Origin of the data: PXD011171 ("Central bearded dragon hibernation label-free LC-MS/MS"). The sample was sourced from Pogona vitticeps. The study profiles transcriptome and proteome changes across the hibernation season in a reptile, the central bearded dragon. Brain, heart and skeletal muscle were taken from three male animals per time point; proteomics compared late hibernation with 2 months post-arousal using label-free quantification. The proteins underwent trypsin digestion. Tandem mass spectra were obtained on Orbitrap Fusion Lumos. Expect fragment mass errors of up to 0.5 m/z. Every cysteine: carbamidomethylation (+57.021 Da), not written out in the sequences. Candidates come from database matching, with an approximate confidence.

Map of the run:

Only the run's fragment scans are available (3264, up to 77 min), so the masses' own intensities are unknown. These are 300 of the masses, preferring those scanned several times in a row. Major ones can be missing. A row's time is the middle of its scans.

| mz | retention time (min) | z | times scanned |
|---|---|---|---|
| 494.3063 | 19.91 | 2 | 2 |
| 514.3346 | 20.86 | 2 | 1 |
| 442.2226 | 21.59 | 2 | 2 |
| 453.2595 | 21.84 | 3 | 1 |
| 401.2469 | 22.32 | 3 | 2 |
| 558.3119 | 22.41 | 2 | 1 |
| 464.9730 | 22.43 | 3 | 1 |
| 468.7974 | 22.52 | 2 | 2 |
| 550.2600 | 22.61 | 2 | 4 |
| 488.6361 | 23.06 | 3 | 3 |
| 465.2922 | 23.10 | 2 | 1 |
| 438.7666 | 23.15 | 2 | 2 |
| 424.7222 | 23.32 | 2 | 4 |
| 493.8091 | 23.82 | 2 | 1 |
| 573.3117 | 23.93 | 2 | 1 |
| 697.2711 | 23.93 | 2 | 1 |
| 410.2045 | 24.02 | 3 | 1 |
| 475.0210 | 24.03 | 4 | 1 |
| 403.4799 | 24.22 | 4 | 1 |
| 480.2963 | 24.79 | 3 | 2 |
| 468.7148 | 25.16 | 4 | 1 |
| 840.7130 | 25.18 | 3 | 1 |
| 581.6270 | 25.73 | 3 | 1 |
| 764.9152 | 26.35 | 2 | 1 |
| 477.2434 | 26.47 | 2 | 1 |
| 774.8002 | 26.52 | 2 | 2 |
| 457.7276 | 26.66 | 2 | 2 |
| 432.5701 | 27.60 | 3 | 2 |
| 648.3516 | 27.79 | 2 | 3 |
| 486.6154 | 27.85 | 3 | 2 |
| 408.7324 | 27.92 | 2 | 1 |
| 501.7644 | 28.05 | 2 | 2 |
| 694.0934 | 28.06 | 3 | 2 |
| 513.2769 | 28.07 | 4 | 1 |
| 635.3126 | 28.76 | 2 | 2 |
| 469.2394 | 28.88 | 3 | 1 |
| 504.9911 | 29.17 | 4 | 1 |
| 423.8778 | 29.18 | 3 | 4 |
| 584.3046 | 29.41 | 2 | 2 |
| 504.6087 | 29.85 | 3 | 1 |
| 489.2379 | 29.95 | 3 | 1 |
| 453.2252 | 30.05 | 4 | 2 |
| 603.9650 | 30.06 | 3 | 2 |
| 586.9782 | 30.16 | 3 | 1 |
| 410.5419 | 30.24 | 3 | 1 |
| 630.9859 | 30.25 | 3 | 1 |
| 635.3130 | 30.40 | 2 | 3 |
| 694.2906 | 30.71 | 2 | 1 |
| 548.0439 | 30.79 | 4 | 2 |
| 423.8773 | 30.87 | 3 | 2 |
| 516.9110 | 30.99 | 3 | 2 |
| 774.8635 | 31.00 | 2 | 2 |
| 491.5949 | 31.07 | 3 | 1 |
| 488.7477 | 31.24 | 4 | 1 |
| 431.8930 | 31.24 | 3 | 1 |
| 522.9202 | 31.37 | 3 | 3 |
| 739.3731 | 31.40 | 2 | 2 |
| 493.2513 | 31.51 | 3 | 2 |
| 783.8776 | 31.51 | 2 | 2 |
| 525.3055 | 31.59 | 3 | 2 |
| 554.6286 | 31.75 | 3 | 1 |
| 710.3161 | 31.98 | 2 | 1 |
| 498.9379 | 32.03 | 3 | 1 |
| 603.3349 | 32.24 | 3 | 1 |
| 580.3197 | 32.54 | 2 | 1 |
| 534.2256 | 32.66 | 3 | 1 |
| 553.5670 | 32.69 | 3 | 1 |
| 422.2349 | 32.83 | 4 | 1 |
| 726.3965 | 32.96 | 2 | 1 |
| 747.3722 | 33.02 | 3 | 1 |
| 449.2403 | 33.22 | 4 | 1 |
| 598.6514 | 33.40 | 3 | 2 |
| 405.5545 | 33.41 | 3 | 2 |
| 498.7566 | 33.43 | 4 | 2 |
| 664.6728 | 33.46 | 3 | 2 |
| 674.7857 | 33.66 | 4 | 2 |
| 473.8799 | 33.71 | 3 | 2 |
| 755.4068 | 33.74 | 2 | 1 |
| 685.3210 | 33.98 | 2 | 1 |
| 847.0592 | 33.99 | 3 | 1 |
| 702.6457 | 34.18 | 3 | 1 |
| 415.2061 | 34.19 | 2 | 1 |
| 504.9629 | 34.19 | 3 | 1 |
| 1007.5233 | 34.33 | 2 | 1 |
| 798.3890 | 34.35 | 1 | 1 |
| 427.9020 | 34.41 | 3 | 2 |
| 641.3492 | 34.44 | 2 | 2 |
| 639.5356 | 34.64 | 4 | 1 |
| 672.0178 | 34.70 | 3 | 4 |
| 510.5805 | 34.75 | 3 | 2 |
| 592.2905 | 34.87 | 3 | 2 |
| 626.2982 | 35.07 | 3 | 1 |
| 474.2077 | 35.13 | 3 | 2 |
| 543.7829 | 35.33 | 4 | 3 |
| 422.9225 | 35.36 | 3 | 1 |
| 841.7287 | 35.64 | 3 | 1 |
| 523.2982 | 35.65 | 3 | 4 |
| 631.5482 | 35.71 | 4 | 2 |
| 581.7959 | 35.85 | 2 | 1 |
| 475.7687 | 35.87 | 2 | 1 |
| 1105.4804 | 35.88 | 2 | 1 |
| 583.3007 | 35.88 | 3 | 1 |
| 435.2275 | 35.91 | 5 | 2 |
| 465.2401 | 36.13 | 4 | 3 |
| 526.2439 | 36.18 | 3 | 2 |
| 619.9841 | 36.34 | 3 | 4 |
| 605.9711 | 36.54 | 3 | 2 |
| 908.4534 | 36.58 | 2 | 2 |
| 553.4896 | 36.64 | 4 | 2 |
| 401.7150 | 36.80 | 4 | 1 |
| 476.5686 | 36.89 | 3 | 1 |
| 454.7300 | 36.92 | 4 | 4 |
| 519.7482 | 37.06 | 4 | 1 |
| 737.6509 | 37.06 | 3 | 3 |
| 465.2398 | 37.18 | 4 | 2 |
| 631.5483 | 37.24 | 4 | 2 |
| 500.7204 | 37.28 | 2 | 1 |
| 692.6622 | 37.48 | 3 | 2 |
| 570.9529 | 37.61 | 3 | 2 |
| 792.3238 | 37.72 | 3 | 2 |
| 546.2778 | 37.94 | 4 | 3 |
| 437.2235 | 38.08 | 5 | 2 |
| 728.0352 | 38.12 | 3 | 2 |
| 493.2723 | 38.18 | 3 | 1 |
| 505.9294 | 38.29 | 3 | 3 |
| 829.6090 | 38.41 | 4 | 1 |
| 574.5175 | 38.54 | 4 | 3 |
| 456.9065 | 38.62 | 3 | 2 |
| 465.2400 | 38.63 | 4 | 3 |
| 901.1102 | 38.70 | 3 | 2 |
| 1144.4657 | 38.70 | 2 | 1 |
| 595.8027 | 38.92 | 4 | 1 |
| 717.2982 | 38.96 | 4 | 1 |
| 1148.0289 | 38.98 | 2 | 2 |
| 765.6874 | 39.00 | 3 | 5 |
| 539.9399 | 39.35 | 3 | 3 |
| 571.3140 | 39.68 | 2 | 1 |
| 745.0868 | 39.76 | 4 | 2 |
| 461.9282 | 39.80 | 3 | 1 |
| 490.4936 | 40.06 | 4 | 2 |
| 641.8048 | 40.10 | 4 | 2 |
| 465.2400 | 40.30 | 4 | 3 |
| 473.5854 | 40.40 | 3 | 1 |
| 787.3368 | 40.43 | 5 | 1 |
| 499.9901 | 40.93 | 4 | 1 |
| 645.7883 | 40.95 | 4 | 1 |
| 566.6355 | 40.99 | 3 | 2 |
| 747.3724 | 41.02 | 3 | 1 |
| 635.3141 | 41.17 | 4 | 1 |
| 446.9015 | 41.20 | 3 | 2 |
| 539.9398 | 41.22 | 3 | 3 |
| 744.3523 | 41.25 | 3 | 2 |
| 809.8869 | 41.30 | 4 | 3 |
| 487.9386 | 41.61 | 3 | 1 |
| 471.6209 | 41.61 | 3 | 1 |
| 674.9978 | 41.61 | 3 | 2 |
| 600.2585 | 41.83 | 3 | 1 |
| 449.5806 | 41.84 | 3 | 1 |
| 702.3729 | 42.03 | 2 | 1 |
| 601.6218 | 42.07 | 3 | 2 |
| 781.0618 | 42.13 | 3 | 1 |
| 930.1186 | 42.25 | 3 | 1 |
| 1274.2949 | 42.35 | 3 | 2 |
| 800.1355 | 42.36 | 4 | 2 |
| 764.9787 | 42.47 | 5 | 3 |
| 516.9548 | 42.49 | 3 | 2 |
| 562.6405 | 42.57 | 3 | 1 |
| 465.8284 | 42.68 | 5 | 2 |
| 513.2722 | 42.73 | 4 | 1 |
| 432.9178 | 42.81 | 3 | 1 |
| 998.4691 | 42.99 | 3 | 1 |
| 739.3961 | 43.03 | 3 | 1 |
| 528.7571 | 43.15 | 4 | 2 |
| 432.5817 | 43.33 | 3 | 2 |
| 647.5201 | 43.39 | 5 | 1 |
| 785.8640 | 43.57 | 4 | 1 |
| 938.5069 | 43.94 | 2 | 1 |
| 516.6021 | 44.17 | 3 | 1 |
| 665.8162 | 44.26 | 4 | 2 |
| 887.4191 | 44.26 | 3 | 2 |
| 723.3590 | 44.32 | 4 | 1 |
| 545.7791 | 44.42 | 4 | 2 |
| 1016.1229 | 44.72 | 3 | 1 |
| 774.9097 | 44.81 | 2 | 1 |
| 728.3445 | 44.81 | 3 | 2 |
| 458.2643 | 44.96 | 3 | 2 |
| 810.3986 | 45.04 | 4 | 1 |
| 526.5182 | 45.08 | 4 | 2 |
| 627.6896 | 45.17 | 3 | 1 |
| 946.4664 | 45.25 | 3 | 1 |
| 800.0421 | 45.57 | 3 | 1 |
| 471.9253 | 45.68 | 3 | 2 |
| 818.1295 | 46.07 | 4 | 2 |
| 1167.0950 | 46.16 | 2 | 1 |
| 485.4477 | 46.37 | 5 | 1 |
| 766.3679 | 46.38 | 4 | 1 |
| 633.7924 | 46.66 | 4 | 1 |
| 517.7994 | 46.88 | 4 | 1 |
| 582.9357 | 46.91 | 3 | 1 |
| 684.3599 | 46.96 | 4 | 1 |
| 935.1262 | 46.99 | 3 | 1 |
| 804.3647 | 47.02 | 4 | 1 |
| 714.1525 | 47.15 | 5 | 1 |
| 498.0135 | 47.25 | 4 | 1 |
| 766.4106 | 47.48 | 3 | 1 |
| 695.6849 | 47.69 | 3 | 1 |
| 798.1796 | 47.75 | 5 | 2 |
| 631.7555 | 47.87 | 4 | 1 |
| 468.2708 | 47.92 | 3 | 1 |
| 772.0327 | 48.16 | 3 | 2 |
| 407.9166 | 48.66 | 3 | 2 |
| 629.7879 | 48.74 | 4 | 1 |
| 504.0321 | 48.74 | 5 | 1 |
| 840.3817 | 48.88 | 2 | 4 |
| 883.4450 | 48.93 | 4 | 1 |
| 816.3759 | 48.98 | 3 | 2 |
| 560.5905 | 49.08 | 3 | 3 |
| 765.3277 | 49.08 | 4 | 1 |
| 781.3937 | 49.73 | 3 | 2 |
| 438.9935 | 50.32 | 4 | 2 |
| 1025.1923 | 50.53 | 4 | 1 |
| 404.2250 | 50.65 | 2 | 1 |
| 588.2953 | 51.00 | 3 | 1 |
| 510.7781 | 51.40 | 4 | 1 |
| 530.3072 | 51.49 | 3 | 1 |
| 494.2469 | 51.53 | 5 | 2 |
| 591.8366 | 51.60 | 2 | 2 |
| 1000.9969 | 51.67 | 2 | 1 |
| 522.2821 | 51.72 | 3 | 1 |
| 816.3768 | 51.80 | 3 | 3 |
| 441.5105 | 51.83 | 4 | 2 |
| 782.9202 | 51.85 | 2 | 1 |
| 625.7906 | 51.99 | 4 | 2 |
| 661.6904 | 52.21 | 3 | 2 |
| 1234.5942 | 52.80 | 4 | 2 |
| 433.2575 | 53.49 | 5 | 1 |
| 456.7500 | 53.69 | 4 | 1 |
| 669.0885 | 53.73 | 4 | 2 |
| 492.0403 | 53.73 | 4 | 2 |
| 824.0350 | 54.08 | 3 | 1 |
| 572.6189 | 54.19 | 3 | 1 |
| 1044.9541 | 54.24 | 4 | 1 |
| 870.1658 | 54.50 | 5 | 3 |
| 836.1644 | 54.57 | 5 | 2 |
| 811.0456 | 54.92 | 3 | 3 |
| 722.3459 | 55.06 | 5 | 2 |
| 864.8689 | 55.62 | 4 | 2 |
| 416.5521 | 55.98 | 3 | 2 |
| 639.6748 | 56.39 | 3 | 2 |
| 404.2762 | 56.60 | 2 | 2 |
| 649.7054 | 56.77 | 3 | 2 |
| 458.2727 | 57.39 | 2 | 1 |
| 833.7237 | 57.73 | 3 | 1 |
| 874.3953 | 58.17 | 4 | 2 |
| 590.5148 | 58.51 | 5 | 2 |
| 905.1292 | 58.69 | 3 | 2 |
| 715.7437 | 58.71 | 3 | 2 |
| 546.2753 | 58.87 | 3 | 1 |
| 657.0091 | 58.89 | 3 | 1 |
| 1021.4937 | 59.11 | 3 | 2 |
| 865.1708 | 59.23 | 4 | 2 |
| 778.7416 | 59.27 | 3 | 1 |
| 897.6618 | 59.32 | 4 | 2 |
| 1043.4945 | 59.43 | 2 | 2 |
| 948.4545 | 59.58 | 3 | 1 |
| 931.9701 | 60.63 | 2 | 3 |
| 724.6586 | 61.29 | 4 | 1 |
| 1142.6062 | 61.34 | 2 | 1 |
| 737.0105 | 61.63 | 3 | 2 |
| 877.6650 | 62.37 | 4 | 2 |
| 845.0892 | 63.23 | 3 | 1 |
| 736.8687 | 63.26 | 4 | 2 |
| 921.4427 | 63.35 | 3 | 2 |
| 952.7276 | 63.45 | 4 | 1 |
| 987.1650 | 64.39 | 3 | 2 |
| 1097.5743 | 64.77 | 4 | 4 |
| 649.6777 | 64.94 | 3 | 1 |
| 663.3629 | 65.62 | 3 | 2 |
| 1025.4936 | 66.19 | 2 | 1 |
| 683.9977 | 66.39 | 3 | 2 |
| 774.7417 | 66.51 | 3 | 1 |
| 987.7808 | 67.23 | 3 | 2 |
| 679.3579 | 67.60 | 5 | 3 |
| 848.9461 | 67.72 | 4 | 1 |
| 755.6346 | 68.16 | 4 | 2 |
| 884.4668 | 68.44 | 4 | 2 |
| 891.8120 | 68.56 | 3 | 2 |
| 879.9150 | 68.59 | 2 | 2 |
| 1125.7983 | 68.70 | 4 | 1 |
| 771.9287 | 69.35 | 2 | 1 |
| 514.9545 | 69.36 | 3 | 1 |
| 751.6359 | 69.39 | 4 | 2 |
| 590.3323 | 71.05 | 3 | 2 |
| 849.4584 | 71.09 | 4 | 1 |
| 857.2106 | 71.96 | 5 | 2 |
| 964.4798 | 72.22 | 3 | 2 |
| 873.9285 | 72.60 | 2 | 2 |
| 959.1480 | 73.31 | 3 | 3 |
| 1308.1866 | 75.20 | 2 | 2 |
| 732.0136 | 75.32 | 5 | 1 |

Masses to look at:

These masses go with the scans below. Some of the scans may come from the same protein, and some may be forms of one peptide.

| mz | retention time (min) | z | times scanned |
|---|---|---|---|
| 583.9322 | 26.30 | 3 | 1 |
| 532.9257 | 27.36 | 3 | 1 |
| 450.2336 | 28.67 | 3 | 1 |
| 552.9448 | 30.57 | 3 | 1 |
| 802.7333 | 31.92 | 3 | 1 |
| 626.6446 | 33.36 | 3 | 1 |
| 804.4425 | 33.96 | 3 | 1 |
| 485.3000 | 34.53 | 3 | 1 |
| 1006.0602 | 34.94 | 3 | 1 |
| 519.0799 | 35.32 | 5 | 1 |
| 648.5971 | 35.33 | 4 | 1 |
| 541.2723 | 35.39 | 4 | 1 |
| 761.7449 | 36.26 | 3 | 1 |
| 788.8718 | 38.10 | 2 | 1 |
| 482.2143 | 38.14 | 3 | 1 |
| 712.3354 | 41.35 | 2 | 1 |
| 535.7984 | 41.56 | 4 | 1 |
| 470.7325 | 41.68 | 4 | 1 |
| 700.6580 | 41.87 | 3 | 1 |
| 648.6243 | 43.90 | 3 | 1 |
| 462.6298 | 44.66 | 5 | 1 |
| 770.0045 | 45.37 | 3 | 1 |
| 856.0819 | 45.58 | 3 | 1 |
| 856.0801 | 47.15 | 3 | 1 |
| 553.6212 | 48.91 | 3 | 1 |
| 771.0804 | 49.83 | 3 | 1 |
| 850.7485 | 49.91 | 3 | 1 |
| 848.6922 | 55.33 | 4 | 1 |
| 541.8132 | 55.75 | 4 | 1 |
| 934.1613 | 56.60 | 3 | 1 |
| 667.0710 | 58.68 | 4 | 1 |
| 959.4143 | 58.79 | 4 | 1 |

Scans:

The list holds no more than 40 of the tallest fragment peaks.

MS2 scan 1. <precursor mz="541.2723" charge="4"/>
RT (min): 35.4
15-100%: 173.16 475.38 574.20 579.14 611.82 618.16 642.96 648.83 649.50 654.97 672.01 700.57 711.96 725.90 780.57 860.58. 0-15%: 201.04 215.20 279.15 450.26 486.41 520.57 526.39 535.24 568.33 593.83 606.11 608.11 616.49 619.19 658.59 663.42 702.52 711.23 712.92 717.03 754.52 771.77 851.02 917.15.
Ions assigned: -
Interpretation: no peptide assigned

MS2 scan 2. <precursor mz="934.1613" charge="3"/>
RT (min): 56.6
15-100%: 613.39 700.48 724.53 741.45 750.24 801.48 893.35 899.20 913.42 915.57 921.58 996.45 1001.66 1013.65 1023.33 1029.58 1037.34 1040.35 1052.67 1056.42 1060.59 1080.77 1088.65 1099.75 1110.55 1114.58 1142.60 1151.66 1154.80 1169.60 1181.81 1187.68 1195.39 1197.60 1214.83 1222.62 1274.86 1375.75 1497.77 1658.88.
Ions assigned:
613.39 → y6
700.48 → y7
801.48 → y8
1001.66 → y10
1088.65 → y11
1187.68 → y12
1274.86 → y13
1375.75 → y14
1658.88 → y17
741.45 → b6
915.57 → b8
1029.58 → b9
1142.60 → b10
1222.62 → b11-NH3
1114.58 → a10
1169.60 → b23-H2O++ or y12-H2O
Interpretation: RQDDLISSNIPSVTSVSTVTSPAGLQK (prob. 90%)

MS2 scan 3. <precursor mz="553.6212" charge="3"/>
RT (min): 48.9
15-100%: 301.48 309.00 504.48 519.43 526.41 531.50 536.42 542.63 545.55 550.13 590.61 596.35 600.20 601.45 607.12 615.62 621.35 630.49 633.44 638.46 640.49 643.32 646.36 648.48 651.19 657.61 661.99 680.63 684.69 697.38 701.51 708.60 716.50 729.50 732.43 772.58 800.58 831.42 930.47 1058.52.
Ions assigned:
504.48 → y4
601.45 → y5
301.48 → y5++
716.50 → y6
831.42 → y7
930.47 → y8
621.35 → y11++
519.43 → b5
309.00 → b6++
729.50 → b7
1058.52 → b10
Interpretation: GRGFTPIVDDPVTER (prob. 99%)

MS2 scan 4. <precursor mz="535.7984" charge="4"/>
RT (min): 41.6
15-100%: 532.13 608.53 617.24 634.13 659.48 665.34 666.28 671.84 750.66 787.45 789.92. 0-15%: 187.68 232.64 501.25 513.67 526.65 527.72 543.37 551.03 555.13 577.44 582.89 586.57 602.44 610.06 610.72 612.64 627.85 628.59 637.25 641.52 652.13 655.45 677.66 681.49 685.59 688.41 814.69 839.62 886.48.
Ions assigned: -
Interpretation: no confident match

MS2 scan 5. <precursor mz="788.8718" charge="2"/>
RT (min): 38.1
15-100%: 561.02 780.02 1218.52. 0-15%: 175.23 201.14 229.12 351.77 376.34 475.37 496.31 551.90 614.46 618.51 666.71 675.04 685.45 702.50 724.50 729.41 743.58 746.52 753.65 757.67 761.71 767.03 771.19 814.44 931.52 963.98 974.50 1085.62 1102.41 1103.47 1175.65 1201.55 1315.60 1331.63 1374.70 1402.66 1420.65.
Ions assigned:
175.23 → y1
376.34 → y3
475.37 → y4
702.50 → y6
351.77 → y6++
496.31 → y8++
561.02 → y9++
618.51 → y10++
675.04 → y11++
724.50 → y12++
229.12 → b2
746.52 → b6
1102.41 → b9
1201.55 → b10
1315.60 → b11
1402.66 → b12
614.46 → y5-NH3
685.45 → y6-NH3
814.44 → y7-NH3
974.50 → y8-NH3
1103.47 → y9-NH3
1218.52 → y10-NH3
1331.63 → y11-NH3
1085.62 → b9-NH3
201.14 → a2
1374.70 → a12
780.02 → prec-H2O++
Interpretation: EVLDECEARVNSR (prob. 99%)

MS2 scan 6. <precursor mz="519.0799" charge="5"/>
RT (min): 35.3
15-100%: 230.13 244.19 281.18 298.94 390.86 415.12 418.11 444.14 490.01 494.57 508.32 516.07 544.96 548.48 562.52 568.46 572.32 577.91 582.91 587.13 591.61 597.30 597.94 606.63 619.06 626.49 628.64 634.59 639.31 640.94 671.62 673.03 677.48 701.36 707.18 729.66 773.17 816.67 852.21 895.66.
Ions assigned:
244.19 → y2
572.32 → y5
701.36 → y6
415.12 → y7++
729.66 → y13++
773.17 → y14++
816.67 → y15++
852.21 → y16++
568.46 → y16+++
895.66 → y17++
597.30 → y17+++
230.13 → b2
298.94 → a3
544.96 → b5 or y15+++
673.03 → y12++ or b6
Interpretation: TKPFAQESASSLGKQSDKETVKPK (prob. 99%)

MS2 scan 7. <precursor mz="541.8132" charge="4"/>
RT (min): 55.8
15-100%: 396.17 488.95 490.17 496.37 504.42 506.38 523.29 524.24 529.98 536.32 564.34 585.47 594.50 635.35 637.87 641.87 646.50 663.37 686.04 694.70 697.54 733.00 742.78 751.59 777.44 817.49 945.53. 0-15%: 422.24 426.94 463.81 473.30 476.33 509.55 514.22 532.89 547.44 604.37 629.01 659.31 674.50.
Ions assigned:
476.33 → y4
604.37 → y5
817.49 → y7
945.53 → y8
529.98 → y9++
594.50 → y10++
637.87 → y11++
694.70 → y12++
751.59 → y13++
396.17 → b4
564.34 → b6
663.37 → b7
777.44 → b8
674.50 → b13++
Interpretation: KLPGPAVNLSEIQNVKSELK (prob. 99%)

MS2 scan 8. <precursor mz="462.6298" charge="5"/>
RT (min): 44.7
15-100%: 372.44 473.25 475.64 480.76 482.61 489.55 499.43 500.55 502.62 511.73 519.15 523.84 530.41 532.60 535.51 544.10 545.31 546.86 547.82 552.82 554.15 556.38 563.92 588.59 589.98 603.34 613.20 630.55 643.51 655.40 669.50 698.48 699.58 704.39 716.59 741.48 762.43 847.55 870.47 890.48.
Ions assigned: -
Interpretation: unassigned

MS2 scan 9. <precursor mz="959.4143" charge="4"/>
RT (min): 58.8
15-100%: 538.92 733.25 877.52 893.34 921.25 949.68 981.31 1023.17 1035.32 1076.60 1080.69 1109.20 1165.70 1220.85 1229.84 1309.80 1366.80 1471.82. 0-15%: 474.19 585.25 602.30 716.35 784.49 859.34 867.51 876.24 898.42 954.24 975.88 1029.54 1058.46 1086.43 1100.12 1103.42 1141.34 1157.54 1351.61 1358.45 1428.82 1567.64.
Ions assigned:
1076.60 → y8
538.92 → y8++
1351.61 → y10
1567.64 → y12
784.49 → y12++
877.52 → y13++
921.25 → y14++
949.68 → y15++
1023.17 → y16++
1080.69 → y17++
1109.20 → y18++
1165.70 → y19++
1229.84 → y20++
1309.80 → y21++
1366.80 → y22++
1471.82 → y24++
474.19 → b4
602.30 → b5
733.25 → b6
893.34 → b7
1103.42 → b9
1428.82 → b24++
1058.46 → y8-H2O
1100.12 → y18-H2O++
867.51 → y21-H2O+++
585.25 → b5-NH3
716.35 → b6-NH3
876.24 → b7-NH3
1086.43 → b9-NH3
1220.85 → y20-H2O++ or b30+++
Interpretation: ACNQQMCPINCQLGDFGSWSECDPCIKKQFR (prob. 99%)

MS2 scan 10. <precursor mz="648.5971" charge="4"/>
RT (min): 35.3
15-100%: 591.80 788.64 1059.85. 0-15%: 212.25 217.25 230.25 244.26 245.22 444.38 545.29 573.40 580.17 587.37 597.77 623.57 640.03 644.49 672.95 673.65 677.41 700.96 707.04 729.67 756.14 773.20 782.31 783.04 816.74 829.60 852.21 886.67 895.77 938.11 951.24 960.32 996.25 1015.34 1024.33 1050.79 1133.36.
Same neutral mass as scan 6, in a different charge state and at about the same time. Recurring here: that scan's b2, y2, y13++, y14++, y15++, y16++ and y17++.
Ions assigned:
244.26 → y2
829.60 → y7
672.95 → y12++
729.67 → y13++
773.20 → y14++
816.74 → y15++
852.21 → y16++
895.77 → y17++
960.32 → y18++
1024.33 → y19++
1059.85 → y20++
707.04 → y20+++
1133.36 → y21++
756.14 → y21+++
230.25 → b2
545.29 → b5
1050.79 → y20-H2O++
212.25 → b2-H2O
591.80 → y17-H2O+++ or y17-NH3+++
Interpretation: TKPFAQESASSLGKQSDKETVKPK (prob. 99%)

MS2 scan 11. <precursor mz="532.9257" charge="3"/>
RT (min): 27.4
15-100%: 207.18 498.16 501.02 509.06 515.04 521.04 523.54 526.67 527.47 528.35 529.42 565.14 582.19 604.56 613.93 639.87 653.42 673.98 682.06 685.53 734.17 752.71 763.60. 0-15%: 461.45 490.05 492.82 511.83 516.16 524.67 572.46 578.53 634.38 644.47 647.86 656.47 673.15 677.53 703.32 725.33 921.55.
Ions assigned:
656.47 → y5
921.55 → y7
461.45 → y7++
653.42 → y10++
682.06 → y11++
763.60 → y12++
647.86 → b11++
207.18 → a2
Interpretation: AYGQQQHQQPQQR (prob. 99%)

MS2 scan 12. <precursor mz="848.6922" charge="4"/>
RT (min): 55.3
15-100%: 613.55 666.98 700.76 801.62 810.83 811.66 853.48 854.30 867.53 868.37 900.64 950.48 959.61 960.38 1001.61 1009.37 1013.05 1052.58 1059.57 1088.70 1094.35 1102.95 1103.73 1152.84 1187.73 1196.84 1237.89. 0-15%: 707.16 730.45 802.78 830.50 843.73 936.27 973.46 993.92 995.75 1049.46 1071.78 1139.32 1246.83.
Compared with scan 2, this peptide measures about 591.28 Da heavier. Shared peaks include that scan's y6, y7, y8, y10, y11 and y12.
Ions assigned:
613.55 → y6
700.76 → y7
801.62 → y8
900.64 → y9
1001.61 → y10
1088.70 → y11
1187.73 → y12
666.98 → b12++
867.53 → b16++
1009.37 → b19++
1059.57 → b20++
1152.84 → b22++
1246.83 → b24++
730.45 → b7-H2O
1094.35 → b21-H2O++
1237.89 → b24-H2O++
959.61 → b18++ or b28+++
802.78 → y8 13C
Interpretation: SGSFGRRQDDLISSNIPSVTSVSTVTSPAGLQK (prob. 90%)

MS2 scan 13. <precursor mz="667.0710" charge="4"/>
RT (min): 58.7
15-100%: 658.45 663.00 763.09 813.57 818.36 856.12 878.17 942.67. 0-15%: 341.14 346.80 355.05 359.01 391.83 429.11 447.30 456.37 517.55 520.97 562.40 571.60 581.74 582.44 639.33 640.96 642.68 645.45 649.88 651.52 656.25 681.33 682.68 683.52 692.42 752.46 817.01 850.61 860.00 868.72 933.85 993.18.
Ions assigned:
692.42 → y5
346.80 → y5++
682.68 → y11++
763.09 → y12++
813.57 → y13++
878.17 → y14++
942.67 → y15++
993.18 → y16++
818.36 → y20+++
856.12 → y21+++
681.33 → b6
341.14 → b6++
391.83 → b7++
456.37 → b8++
520.97 → b9++
651.52 → b11++
752.46 → b13++
817.01 → b14++
Interpretation: VNSRSHTEETCSDELIDFLRTR (prob. 99%)

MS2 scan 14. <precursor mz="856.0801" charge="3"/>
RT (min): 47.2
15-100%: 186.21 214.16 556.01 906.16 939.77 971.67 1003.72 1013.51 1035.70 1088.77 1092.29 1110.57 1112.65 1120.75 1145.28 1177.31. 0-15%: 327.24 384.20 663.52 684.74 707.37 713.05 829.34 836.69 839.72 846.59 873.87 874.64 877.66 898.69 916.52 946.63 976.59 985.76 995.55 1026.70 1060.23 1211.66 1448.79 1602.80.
Ions assigned:
713.05 → y14++
877.66 → y17++
906.16 → y18++
971.67 → y19++
1035.70 → y20++
1092.29 → y21++
1120.75 → y22++
1177.31 → y23++
214.16 → b2
327.24 → b3
384.20 → b4
1026.70 → y20-H2O++
186.21 → a2
Interpretation: NVIGLQMGSNQGASQAGM[Oxidation]TGYGRPR (prob. 85%)

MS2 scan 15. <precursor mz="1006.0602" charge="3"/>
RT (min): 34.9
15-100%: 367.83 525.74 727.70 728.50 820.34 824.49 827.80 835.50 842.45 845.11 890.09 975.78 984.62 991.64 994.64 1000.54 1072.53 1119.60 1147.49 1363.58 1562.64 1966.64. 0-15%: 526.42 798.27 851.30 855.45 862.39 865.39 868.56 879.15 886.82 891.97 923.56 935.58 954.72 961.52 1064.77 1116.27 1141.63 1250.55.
Ions assigned:
367.83 → y5++
525.74 → y8++
727.70 → y11++
842.45 → y13++
935.58 → y15++
1072.53 → y17++
1250.55 → y20++
1147.49 → b9
1562.64 → b13
1966.64 → b16
855.45 → b7-H2O
1119.60 → a9
Interpretation: CISRNLECNGENDCEDNSDERNCR (prob. 90%)

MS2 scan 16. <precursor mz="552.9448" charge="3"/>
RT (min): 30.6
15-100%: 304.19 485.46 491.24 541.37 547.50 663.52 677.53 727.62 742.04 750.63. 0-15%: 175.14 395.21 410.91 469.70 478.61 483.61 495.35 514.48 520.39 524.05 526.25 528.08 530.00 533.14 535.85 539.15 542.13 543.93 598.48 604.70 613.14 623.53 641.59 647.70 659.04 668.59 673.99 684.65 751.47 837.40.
Ions assigned:
175.14 → y1
304.19 → y2
837.40 → y7
491.24 → y12+++
395.21 → b4
410.91 → b7++
613.14 → b11++
677.53 → b12++
742.04 → b13++
668.59 → b12-H2O++
Interpretation: GEHALRRYPSGEER (prob. 90%)

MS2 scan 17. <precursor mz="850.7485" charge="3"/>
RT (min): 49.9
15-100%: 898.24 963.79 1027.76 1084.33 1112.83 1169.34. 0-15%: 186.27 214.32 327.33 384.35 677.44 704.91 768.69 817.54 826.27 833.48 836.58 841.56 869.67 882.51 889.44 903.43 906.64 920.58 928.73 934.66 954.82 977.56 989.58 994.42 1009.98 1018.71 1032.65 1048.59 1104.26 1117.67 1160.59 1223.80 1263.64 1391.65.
Compared with scan 14, the neutral mass is about 15.99 Da lighter. Shared peaks include that scan's b2, b3 and b4. Moved by the same mass, divided by the ion's charge: scan 14's y14++ to 704.91, y17++ to 869.67, y18++ to 898.24, y19++ to 963.79, y20++ to 1027.76.
Ions assigned:
994.42 → y9
704.91 → y14++
826.27 → y16++
869.67 → y17++
898.24 → y18++
963.79 → y19++
1027.76 → y20++
1084.33 → y21++
1112.83 → y22++
1169.34 → y23++
214.32 → b2
327.33 → b3
384.35 → b4
920.58 → y8-NH3
977.56 → y9-NH3
1048.59 → y10-NH3
1263.64 → y12-NH3
1391.65 → y14-NH3
1018.71 → y20-H2O++
882.51 → b9-H2O
186.27 → a2
Interpretation: NVIGLQMGSNQGASQAGMTGYGRPR (prob. 90%)

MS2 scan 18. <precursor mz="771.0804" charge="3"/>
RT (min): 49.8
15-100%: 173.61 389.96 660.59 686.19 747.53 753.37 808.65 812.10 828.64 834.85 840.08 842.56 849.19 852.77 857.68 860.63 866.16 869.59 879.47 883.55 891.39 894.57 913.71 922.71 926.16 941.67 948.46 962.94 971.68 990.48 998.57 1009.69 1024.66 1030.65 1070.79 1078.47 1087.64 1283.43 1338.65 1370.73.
Ions assigned:
660.59 → y6
747.53 → y7
860.63 → y8
1030.65 → y10
1087.64 → y11
1370.73 → y14
686.19 → y14++
828.64 → b7
941.67 → b8
998.57 → b9
1338.65 → b13
1070.79 → y11-NH3
Interpretation: IKQESNQIGPEGGILSSTTVPR (prob. 99%)

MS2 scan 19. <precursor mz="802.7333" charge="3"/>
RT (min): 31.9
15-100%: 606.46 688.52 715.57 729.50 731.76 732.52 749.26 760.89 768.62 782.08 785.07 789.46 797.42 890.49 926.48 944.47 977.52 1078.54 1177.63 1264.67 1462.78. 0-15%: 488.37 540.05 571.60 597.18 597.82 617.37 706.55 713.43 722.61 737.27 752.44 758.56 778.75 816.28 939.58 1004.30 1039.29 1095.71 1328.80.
Ions assigned:
488.37 → y5
617.37 → y6
688.52 → y7
789.46 → y8
890.49 → y9
977.52 → y10
1078.54 → y11
540.05 → y11++
1177.63 → y12
1264.67 → y13
1462.78 → y15
939.58 → y19++
1039.29 → y21++
729.50 → b7
816.28 → b8
944.47 → b9
1328.80 → b13
715.57 → b14++
926.48 → b9-H2O
606.46 → b12-H2O++
706.55 → b14-H2O++
Interpretation: SQNAKEASQPTSVTSTTAEAGGKR (prob. 99%)

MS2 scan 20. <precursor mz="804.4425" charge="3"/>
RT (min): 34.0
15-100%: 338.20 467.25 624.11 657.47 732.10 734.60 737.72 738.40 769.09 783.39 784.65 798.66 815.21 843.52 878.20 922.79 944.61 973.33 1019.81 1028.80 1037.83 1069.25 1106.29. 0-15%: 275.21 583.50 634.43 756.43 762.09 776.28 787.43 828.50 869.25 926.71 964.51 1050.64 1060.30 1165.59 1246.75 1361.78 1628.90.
Ions assigned:
275.21 → y2
657.47 → y6
756.43 → y7
843.52 → y8
944.61 → y9
1246.75 → y12
624.11 → y12++
1361.78 → y13
1628.90 → y16
815.21 → y16++
922.79 → y18++
973.33 → y19++
1037.83 → y20++
1106.29 → y21++
737.72 → y21+++
338.20 → b3
467.25 → b4
783.39 → b7
1050.64 → b10
1165.59 → b11
583.50 → b11++
734.60 → b14++
828.50 → b16++
878.20 → b17++
926.71 → b18++
1019.81 → b20++
1069.25 → b21++
1028.80 → y20-H2O++
1060.30 → b21-H2O++
798.66 → prec-H2O+++
Interpretation: SLHETSKPAVDSSKTSVPVSVKK (prob. 99%)

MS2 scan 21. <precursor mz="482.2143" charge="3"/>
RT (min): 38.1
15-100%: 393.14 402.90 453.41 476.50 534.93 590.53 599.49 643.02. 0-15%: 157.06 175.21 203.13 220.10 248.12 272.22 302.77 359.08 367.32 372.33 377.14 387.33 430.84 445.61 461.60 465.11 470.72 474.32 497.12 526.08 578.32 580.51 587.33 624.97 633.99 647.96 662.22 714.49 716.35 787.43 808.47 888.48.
Ions assigned:
175.21 → y1
367.32 → y5++
402.90 → y6++
453.41 → y7++
534.93 → y8++
599.49 → y9++
643.02 → y10++
248.12 → b2
377.14 → b3
474.32 → y3-NH3
587.33 → y4-NH3
590.53 → y9-H2O++
633.99 → y10-H2O++
359.08 → b3-H2O
220.10 → a2
302.77 → y7+++ or y4++
476.50 → prec-H2O+++
Interpretation: CSEYTAEICRR (prob. 99%)

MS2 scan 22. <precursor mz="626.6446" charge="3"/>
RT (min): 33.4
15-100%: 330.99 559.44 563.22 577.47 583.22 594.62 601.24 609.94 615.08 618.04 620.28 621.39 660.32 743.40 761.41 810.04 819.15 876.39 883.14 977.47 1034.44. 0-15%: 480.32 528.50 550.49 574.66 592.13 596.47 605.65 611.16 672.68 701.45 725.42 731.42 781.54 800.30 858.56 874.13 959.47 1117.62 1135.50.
Ions assigned:
563.22 → y4
660.32 → y5
330.99 → y5++
761.41 → y6
876.39 → y7
977.47 → y8
1034.44 → y9
1135.50 → y10
819.15 → y15++
883.14 → y16++
743.40 → b7
1117.62 → b11
609.94 → b12++
959.47 → y8-H2O
480.32 → y8-H2O++
781.54 → y14-H2O++
810.04 → y15-H2O++
725.42 → b7-H2O
550.49 → b11-H2O++
559.44 → b11++ or y10-H2O++
Interpretation: IKGKGMQTGTDTPEMQR (prob. 99%)

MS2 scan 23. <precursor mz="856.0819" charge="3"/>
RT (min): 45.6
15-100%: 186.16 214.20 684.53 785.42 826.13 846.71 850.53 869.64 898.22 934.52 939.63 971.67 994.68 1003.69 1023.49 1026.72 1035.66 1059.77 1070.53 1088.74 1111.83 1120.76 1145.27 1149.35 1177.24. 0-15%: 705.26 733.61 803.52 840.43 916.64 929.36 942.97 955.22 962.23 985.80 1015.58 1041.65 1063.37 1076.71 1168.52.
Same precursor as scan 14, but 2 min earlier. A modification may sit on another residue here, which would move the fragments between the two sites. Recurring here: scan 14's b2, y19++, y20++, y22++ and y23++.
Ions assigned:
994.68 → y9
826.13 → y16++
869.64 → y17++
898.22 → y18++
971.67 → y19++
1035.66 → y20++
1120.76 → y22++
1177.24 → y23++
785.42 → y23+++
214.20 → b2
916.64 → b9
1041.65 → b21++
186.16 → a2
705.26 → y6 or y14++
Interpretation: NVIGLQM[Oxidation]GSNQGASQAGMTGYGRPR (prob. 90%)

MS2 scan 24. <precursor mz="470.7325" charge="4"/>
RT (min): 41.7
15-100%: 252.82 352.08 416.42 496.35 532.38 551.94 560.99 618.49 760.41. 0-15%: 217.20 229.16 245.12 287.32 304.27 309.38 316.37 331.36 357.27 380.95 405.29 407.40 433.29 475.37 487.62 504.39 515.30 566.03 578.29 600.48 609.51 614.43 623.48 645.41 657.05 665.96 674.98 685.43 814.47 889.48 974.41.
Relative to scan 5, this peptide measures about 303.17 Da heavier. Recurring here: scan 5's y4, y6++, y8++, y9++, y10++ and y11++. Moved by the same mass: scan 5's b2 to 532.38 (b4 here).
Ions assigned:
475.37 → y4
316.37 → y5++
352.08 → y6++
416.42 → y7++
496.35 → y8++
560.99 → y9++
618.49 → y10++
674.98 → y11++
304.27 → b2
433.29 → b3
217.20 → b3++
532.38 → b4
645.41 → b5
760.41 → b6
889.48 → b7
245.12 → y2-NH3
614.43 → y5-NH3
685.43 → y6-NH3
814.47 → y7-NH3
407.40 → y7-H2O++
551.94 → y9-H2O++
609.51 → y10-H2O++
665.96 → y11-H2O++
515.30 → b4-NH3
405.29 → a3
504.39 → a4
Interpretation: FREVLDECEARVNSR (prob. 99%)

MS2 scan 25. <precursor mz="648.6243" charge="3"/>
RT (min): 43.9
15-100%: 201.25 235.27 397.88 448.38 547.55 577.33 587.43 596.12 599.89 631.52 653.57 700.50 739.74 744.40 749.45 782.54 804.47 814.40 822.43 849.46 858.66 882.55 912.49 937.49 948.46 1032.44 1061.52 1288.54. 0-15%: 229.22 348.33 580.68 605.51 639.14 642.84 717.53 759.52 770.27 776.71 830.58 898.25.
Ions assigned:
448.38 → y3
577.33 → y4
749.45 → y6
912.49 → y7
1288.54 → y10
744.40 → y12++
858.66 → y15++
229.22 → b2
1032.44 → b10
849.46 → y15-H2O++
201.25 → a2
642.84 → prec-H2O+++
Interpretation: DLGGNAKCSEYTAEICR (prob. 90%)

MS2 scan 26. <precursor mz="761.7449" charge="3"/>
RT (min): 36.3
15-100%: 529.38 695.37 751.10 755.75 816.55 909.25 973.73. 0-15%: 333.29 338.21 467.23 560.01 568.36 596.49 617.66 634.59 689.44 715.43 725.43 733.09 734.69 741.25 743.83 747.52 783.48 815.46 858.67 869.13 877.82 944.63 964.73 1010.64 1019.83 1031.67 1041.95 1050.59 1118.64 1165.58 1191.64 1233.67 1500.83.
Relative to scan 20, the neutral mass is about 128.09 Da lighter. Shared peaks include scan 20's b3, b4, b7, b10, b11, b14++, b17++ and b20++. Moved by the same mass, divided by the ion's charge: that scan's y6 to 529.38 (y5 here), y8 to 715.43 (y7 here), y9 to 816.55 (y8 here), y12 to 1118.64 (y11 here), y12++ to 560.01 (y11++ here).
Ions assigned:
333.29 → y3
529.38 → y5
715.43 → y7
816.55 → y8
944.63 → y9
1031.67 → y10
1118.64 → y11
560.01 → y11++
1233.67 → y12
1500.83 → y15
751.10 → y15++
815.46 → y16++
858.67 → y17++
909.25 → y18++
973.73 → y19++
1041.95 → y20++
695.37 → y20+++
733.09 → y21+++
338.21 → b3
467.23 → b4
568.36 → b5
783.48 → b7
1050.59 → b10
1165.58 → b11
734.69 → b14++
877.82 → b17++
1019.83 → b20++
964.73 → y19-H2O++
725.43 → b14-H2O++
869.13 → b17-H2O++
1010.64 → b20-H2O++
755.75 → prec-H2O+++
Interpretation: SLHETSKPAVDSSKTSVPVSVK (prob. 99%)

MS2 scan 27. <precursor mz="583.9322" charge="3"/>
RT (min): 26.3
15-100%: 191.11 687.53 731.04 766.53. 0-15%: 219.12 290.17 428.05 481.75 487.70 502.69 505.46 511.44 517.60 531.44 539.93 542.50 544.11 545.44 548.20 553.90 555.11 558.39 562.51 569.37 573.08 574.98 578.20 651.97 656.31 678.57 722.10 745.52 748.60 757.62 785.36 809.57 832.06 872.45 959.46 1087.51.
Ions assigned:
569.37 → y4
656.31 → y5
785.36 → y6
872.45 → y7
959.46 → y8
1087.51 → y9
651.97 → y11++
687.53 → y12++
731.04 → y13++
766.53 → y14++
511.44 → y14+++
832.06 → y15++
219.12 → b2
290.17 → b3
548.20 → b11++
757.62 → y14-H2O++
191.11 → a2
578.20 → prec-H2O+++
Interpretation: SMASASQKSSESQEHR (prob. 99%)

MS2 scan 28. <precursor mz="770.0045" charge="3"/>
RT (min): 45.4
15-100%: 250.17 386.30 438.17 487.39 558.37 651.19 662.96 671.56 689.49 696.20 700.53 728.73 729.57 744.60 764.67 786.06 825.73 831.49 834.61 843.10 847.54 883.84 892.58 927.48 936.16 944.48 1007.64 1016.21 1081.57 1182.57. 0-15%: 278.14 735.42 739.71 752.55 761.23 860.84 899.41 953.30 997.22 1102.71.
Ions assigned:
386.30 → y4
487.39 → y5
558.37 → y6
671.56 → y7
831.49 → y8
944.48 → y9
1081.57 → y10
1182.57 → y11
700.53 → y13++
728.73 → y14++
786.06 → y15++
843.10 → y16++
892.58 → y17++
936.16 → y18++
1016.21 → y19++
278.14 → b2
438.17 → b3
739.71 → b13++
662.96 → y12-H2O++
250.17 → a2
Interpretation: NYCSVNNGGCTHLCLATPGGR (prob. 99%)

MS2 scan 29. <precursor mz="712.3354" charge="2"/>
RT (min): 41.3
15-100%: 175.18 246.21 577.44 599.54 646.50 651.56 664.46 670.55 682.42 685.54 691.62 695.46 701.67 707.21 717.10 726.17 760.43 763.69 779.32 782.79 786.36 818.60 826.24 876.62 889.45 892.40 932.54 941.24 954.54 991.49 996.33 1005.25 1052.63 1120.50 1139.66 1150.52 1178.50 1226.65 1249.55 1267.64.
Ions assigned:
175.18 → y1
246.21 → y2
664.46 → y5
779.32 → y6
892.40 → y7
991.49 → y8
1120.50 → y9
760.43 → b6
889.45 → b7
1178.50 → b9
1249.55 → b10
1150.52 → a9
Interpretation: FREVLDECEAR (prob. 99%)

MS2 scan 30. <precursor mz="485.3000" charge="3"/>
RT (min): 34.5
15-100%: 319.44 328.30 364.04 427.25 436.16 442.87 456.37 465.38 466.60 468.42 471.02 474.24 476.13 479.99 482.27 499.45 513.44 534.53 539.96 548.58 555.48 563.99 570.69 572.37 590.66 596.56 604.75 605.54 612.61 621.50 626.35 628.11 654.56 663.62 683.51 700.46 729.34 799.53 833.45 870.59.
Ions assigned:
572.37 → y5
700.46 → y6
799.53 → y7
870.59 → y8
436.16 → y8++
563.99 → y10++
628.11 → y11++
663.62 → y12++
442.87 → y12+++
466.60 → y13+++
456.37 → b5
548.58 → b11++
604.75 → b12++
654.56 → b13++
683.51 → y6-NH3
319.44 → b7-H2O++
328.30 → b4 or b7++
Interpretation: GAAKQKAVQNVLVK (prob. 99%)

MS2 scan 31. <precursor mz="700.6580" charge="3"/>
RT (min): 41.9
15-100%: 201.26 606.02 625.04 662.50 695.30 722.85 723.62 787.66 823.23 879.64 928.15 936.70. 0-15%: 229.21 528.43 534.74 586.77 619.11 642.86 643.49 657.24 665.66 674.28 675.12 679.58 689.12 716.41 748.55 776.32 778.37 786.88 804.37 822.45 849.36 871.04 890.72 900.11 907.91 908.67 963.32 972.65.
Compared with scan 25, this peptide measures about 156.10 Da heavier. Recurring here: scan 25's b2. Moved by the same mass, divided by the ion's charge: scan 25's y12++ to 822.45 (y13++ here), y15++ to 936.70 (y16++ here).
Ions assigned:
804.37 → y6
534.74 → y8++
722.85 → y11++
786.88 → y12++
822.45 → y13++
879.64 → y14++
586.77 → y14+++
907.91 → y15++
606.02 → y15+++
936.70 → y16++
625.04 → y16+++
662.50 → y17+++
229.21 → b2
528.43 → b6
716.41 → y5-NH3
201.26 → a2
Interpretation: DLGGNAKCSEYTAEICRR (prob. 99%)

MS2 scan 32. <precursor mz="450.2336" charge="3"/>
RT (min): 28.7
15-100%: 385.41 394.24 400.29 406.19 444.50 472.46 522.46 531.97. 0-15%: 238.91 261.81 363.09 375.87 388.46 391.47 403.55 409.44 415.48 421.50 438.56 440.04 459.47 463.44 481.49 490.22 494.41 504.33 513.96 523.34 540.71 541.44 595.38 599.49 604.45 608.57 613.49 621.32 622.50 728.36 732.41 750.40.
Ions assigned:
599.49 → y5
728.36 → y6
385.41 → b3
522.46 → b4
261.81 → b4++
750.40 → b6
375.87 → b6++
440.04 → b7++
622.50 → b10++
504.33 → b4-H2O
604.45 → b5-NH3
481.49 → b8-H2O++
531.97 → b9-H2O++
613.49 → b10-H2O++
494.41 → a4
444.50 → prec-H2O+++
523.34 → b4 13C
Interpretation: EVRHVEKTTYS (prob. 99%)

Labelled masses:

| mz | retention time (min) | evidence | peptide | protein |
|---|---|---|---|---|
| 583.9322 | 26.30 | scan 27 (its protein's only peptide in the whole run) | SMASASQKSSESQEHR | LSM14A (rests on one peptide) |
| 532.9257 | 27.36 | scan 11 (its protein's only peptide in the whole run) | AYGQQQHQQPQQR | HNRNPUL2 (rests on one peptide) |
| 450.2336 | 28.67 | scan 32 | EVRHVEKTTYS | ANK3 |
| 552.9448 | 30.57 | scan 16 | GEHALRRYPSGEER | NDUFS8 |
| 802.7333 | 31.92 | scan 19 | SQNAKEASQPTSVTSTTAEAGGKR | PKP2 |
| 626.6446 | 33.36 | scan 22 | IKGKGMQTGTDTPEMQR | NEBL |
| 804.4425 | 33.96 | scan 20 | SLHETSKPAVDSSKTSVPVSVKK | ANK3 |
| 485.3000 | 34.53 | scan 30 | GAAKQKAVQNVLVK | ATP5PO |
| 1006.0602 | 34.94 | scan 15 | CISRNLECNGENDCEDNSDERNCR | Complement component C6 (A0ABM5FU14) |
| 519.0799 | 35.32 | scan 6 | TKPFAQESASSLGKQSDKETVKPK | ANK3 |
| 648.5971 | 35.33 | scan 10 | TKPFAQESASSLGKQSDKETVKPK | ANK3 |
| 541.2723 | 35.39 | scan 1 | unlabelled | - |
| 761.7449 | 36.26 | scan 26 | SLHETSKPAVDSSKTSVPVSVK | ANK3 |
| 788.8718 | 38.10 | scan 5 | EVLDECEARVNSR | UQCRH |
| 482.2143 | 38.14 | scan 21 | CSEYTAEICRR | IDH3A |
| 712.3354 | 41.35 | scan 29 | FREVLDECEAR | UQCRH |
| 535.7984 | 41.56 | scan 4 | unlabelled | - |
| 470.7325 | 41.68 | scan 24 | FREVLDECEARVNSR | UQCRH |
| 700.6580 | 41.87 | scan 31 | DLGGNAKCSEYTAEICRR | IDH3A |
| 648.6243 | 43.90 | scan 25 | DLGGNAKCSEYTAEICR | IDH3A |
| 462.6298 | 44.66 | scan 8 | unlabelled | - |
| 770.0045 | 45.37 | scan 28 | NYCSVNNGGCTHLCLATPGGR | NID1 |
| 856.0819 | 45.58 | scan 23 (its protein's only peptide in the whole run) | NVIGLQM[Oxidation]GSNQGASQAGMTGYGRPR | TAGLN (rests on one peptide) |
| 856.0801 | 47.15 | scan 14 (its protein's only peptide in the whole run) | NVIGLQMGSNQGASQAGM[Oxidation]TGYGRPR | TAGLN (rests on one peptide) |
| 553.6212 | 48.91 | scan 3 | GRGFTPIVDDPVTER | NEBL |
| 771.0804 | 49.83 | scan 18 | IKQESNQIGPEGGILSSTTVPR | ANK3 |
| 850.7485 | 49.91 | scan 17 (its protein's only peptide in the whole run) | NVIGLQMGSNQGASQAGMTGYGRPR | TAGLN (rests on one peptide) |
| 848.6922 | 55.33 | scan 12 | SGSFGRRQDDLISSNIPSVTSVSTVTSPAGLQK | PPP1R12A |
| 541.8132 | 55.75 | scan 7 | KLPGPAVNLSEIQNVKSELK | SMPX |
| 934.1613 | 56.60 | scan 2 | RQDDLISSNIPSVTSVSTVTSPAGLQK | PPP1R12A |
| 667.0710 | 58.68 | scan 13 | VNSRSHTEETCSDELIDFLRTR | UQCRH |
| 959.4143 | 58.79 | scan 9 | ACNQQMCPINCQLGDFGSWSECDPCIKKQFR | Complement component C6 (A0ABM5FU14) |

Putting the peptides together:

- Scans 2 and 12: 2 peptides of Protein phosphatase 1 regulatory subunit (PPP1R12A, A0ABM5GFJ5). These scans cover residues 555-587 of its 1022 residues.
- Scans 3 and 22: 2 peptides of Nebulette isoform X1 (NEBL, A0A6J0UBW4). These scans cover residues 564-580 and 808-822 of its 1030 residues.
- Scans 5, 13, 24 and 29: 4 peptides of Cytochrome b-c1 complex subunit 6 (UQCRH, A0ABM5G7Q4). These scans cover residues 43-75 of its 88 residues.
- Scans 6, 10, 18, 20, 26 and 32: 5 peptides of Ankyrin-3 isoform X1 (ANK3, A0ABM5G0R0). These scans cover residues 1141-1162, 4240-4263, 4283-4305 and 4427-4437 of its 4437 residues.
- Scans 9 and 15: 2 peptides of Complement component C6 (C6, A0ABM5FU14). These scans cover residues 73-103 and 152-175 of its 934 residues.
- Scans 21, 25 and 31: 3 peptides of Isocitrate dehydrogenase [NAD] subunit, mitochondrial (IDH3A, A0A6J0T351). These scans cover residues 343-360 of its 365 residues.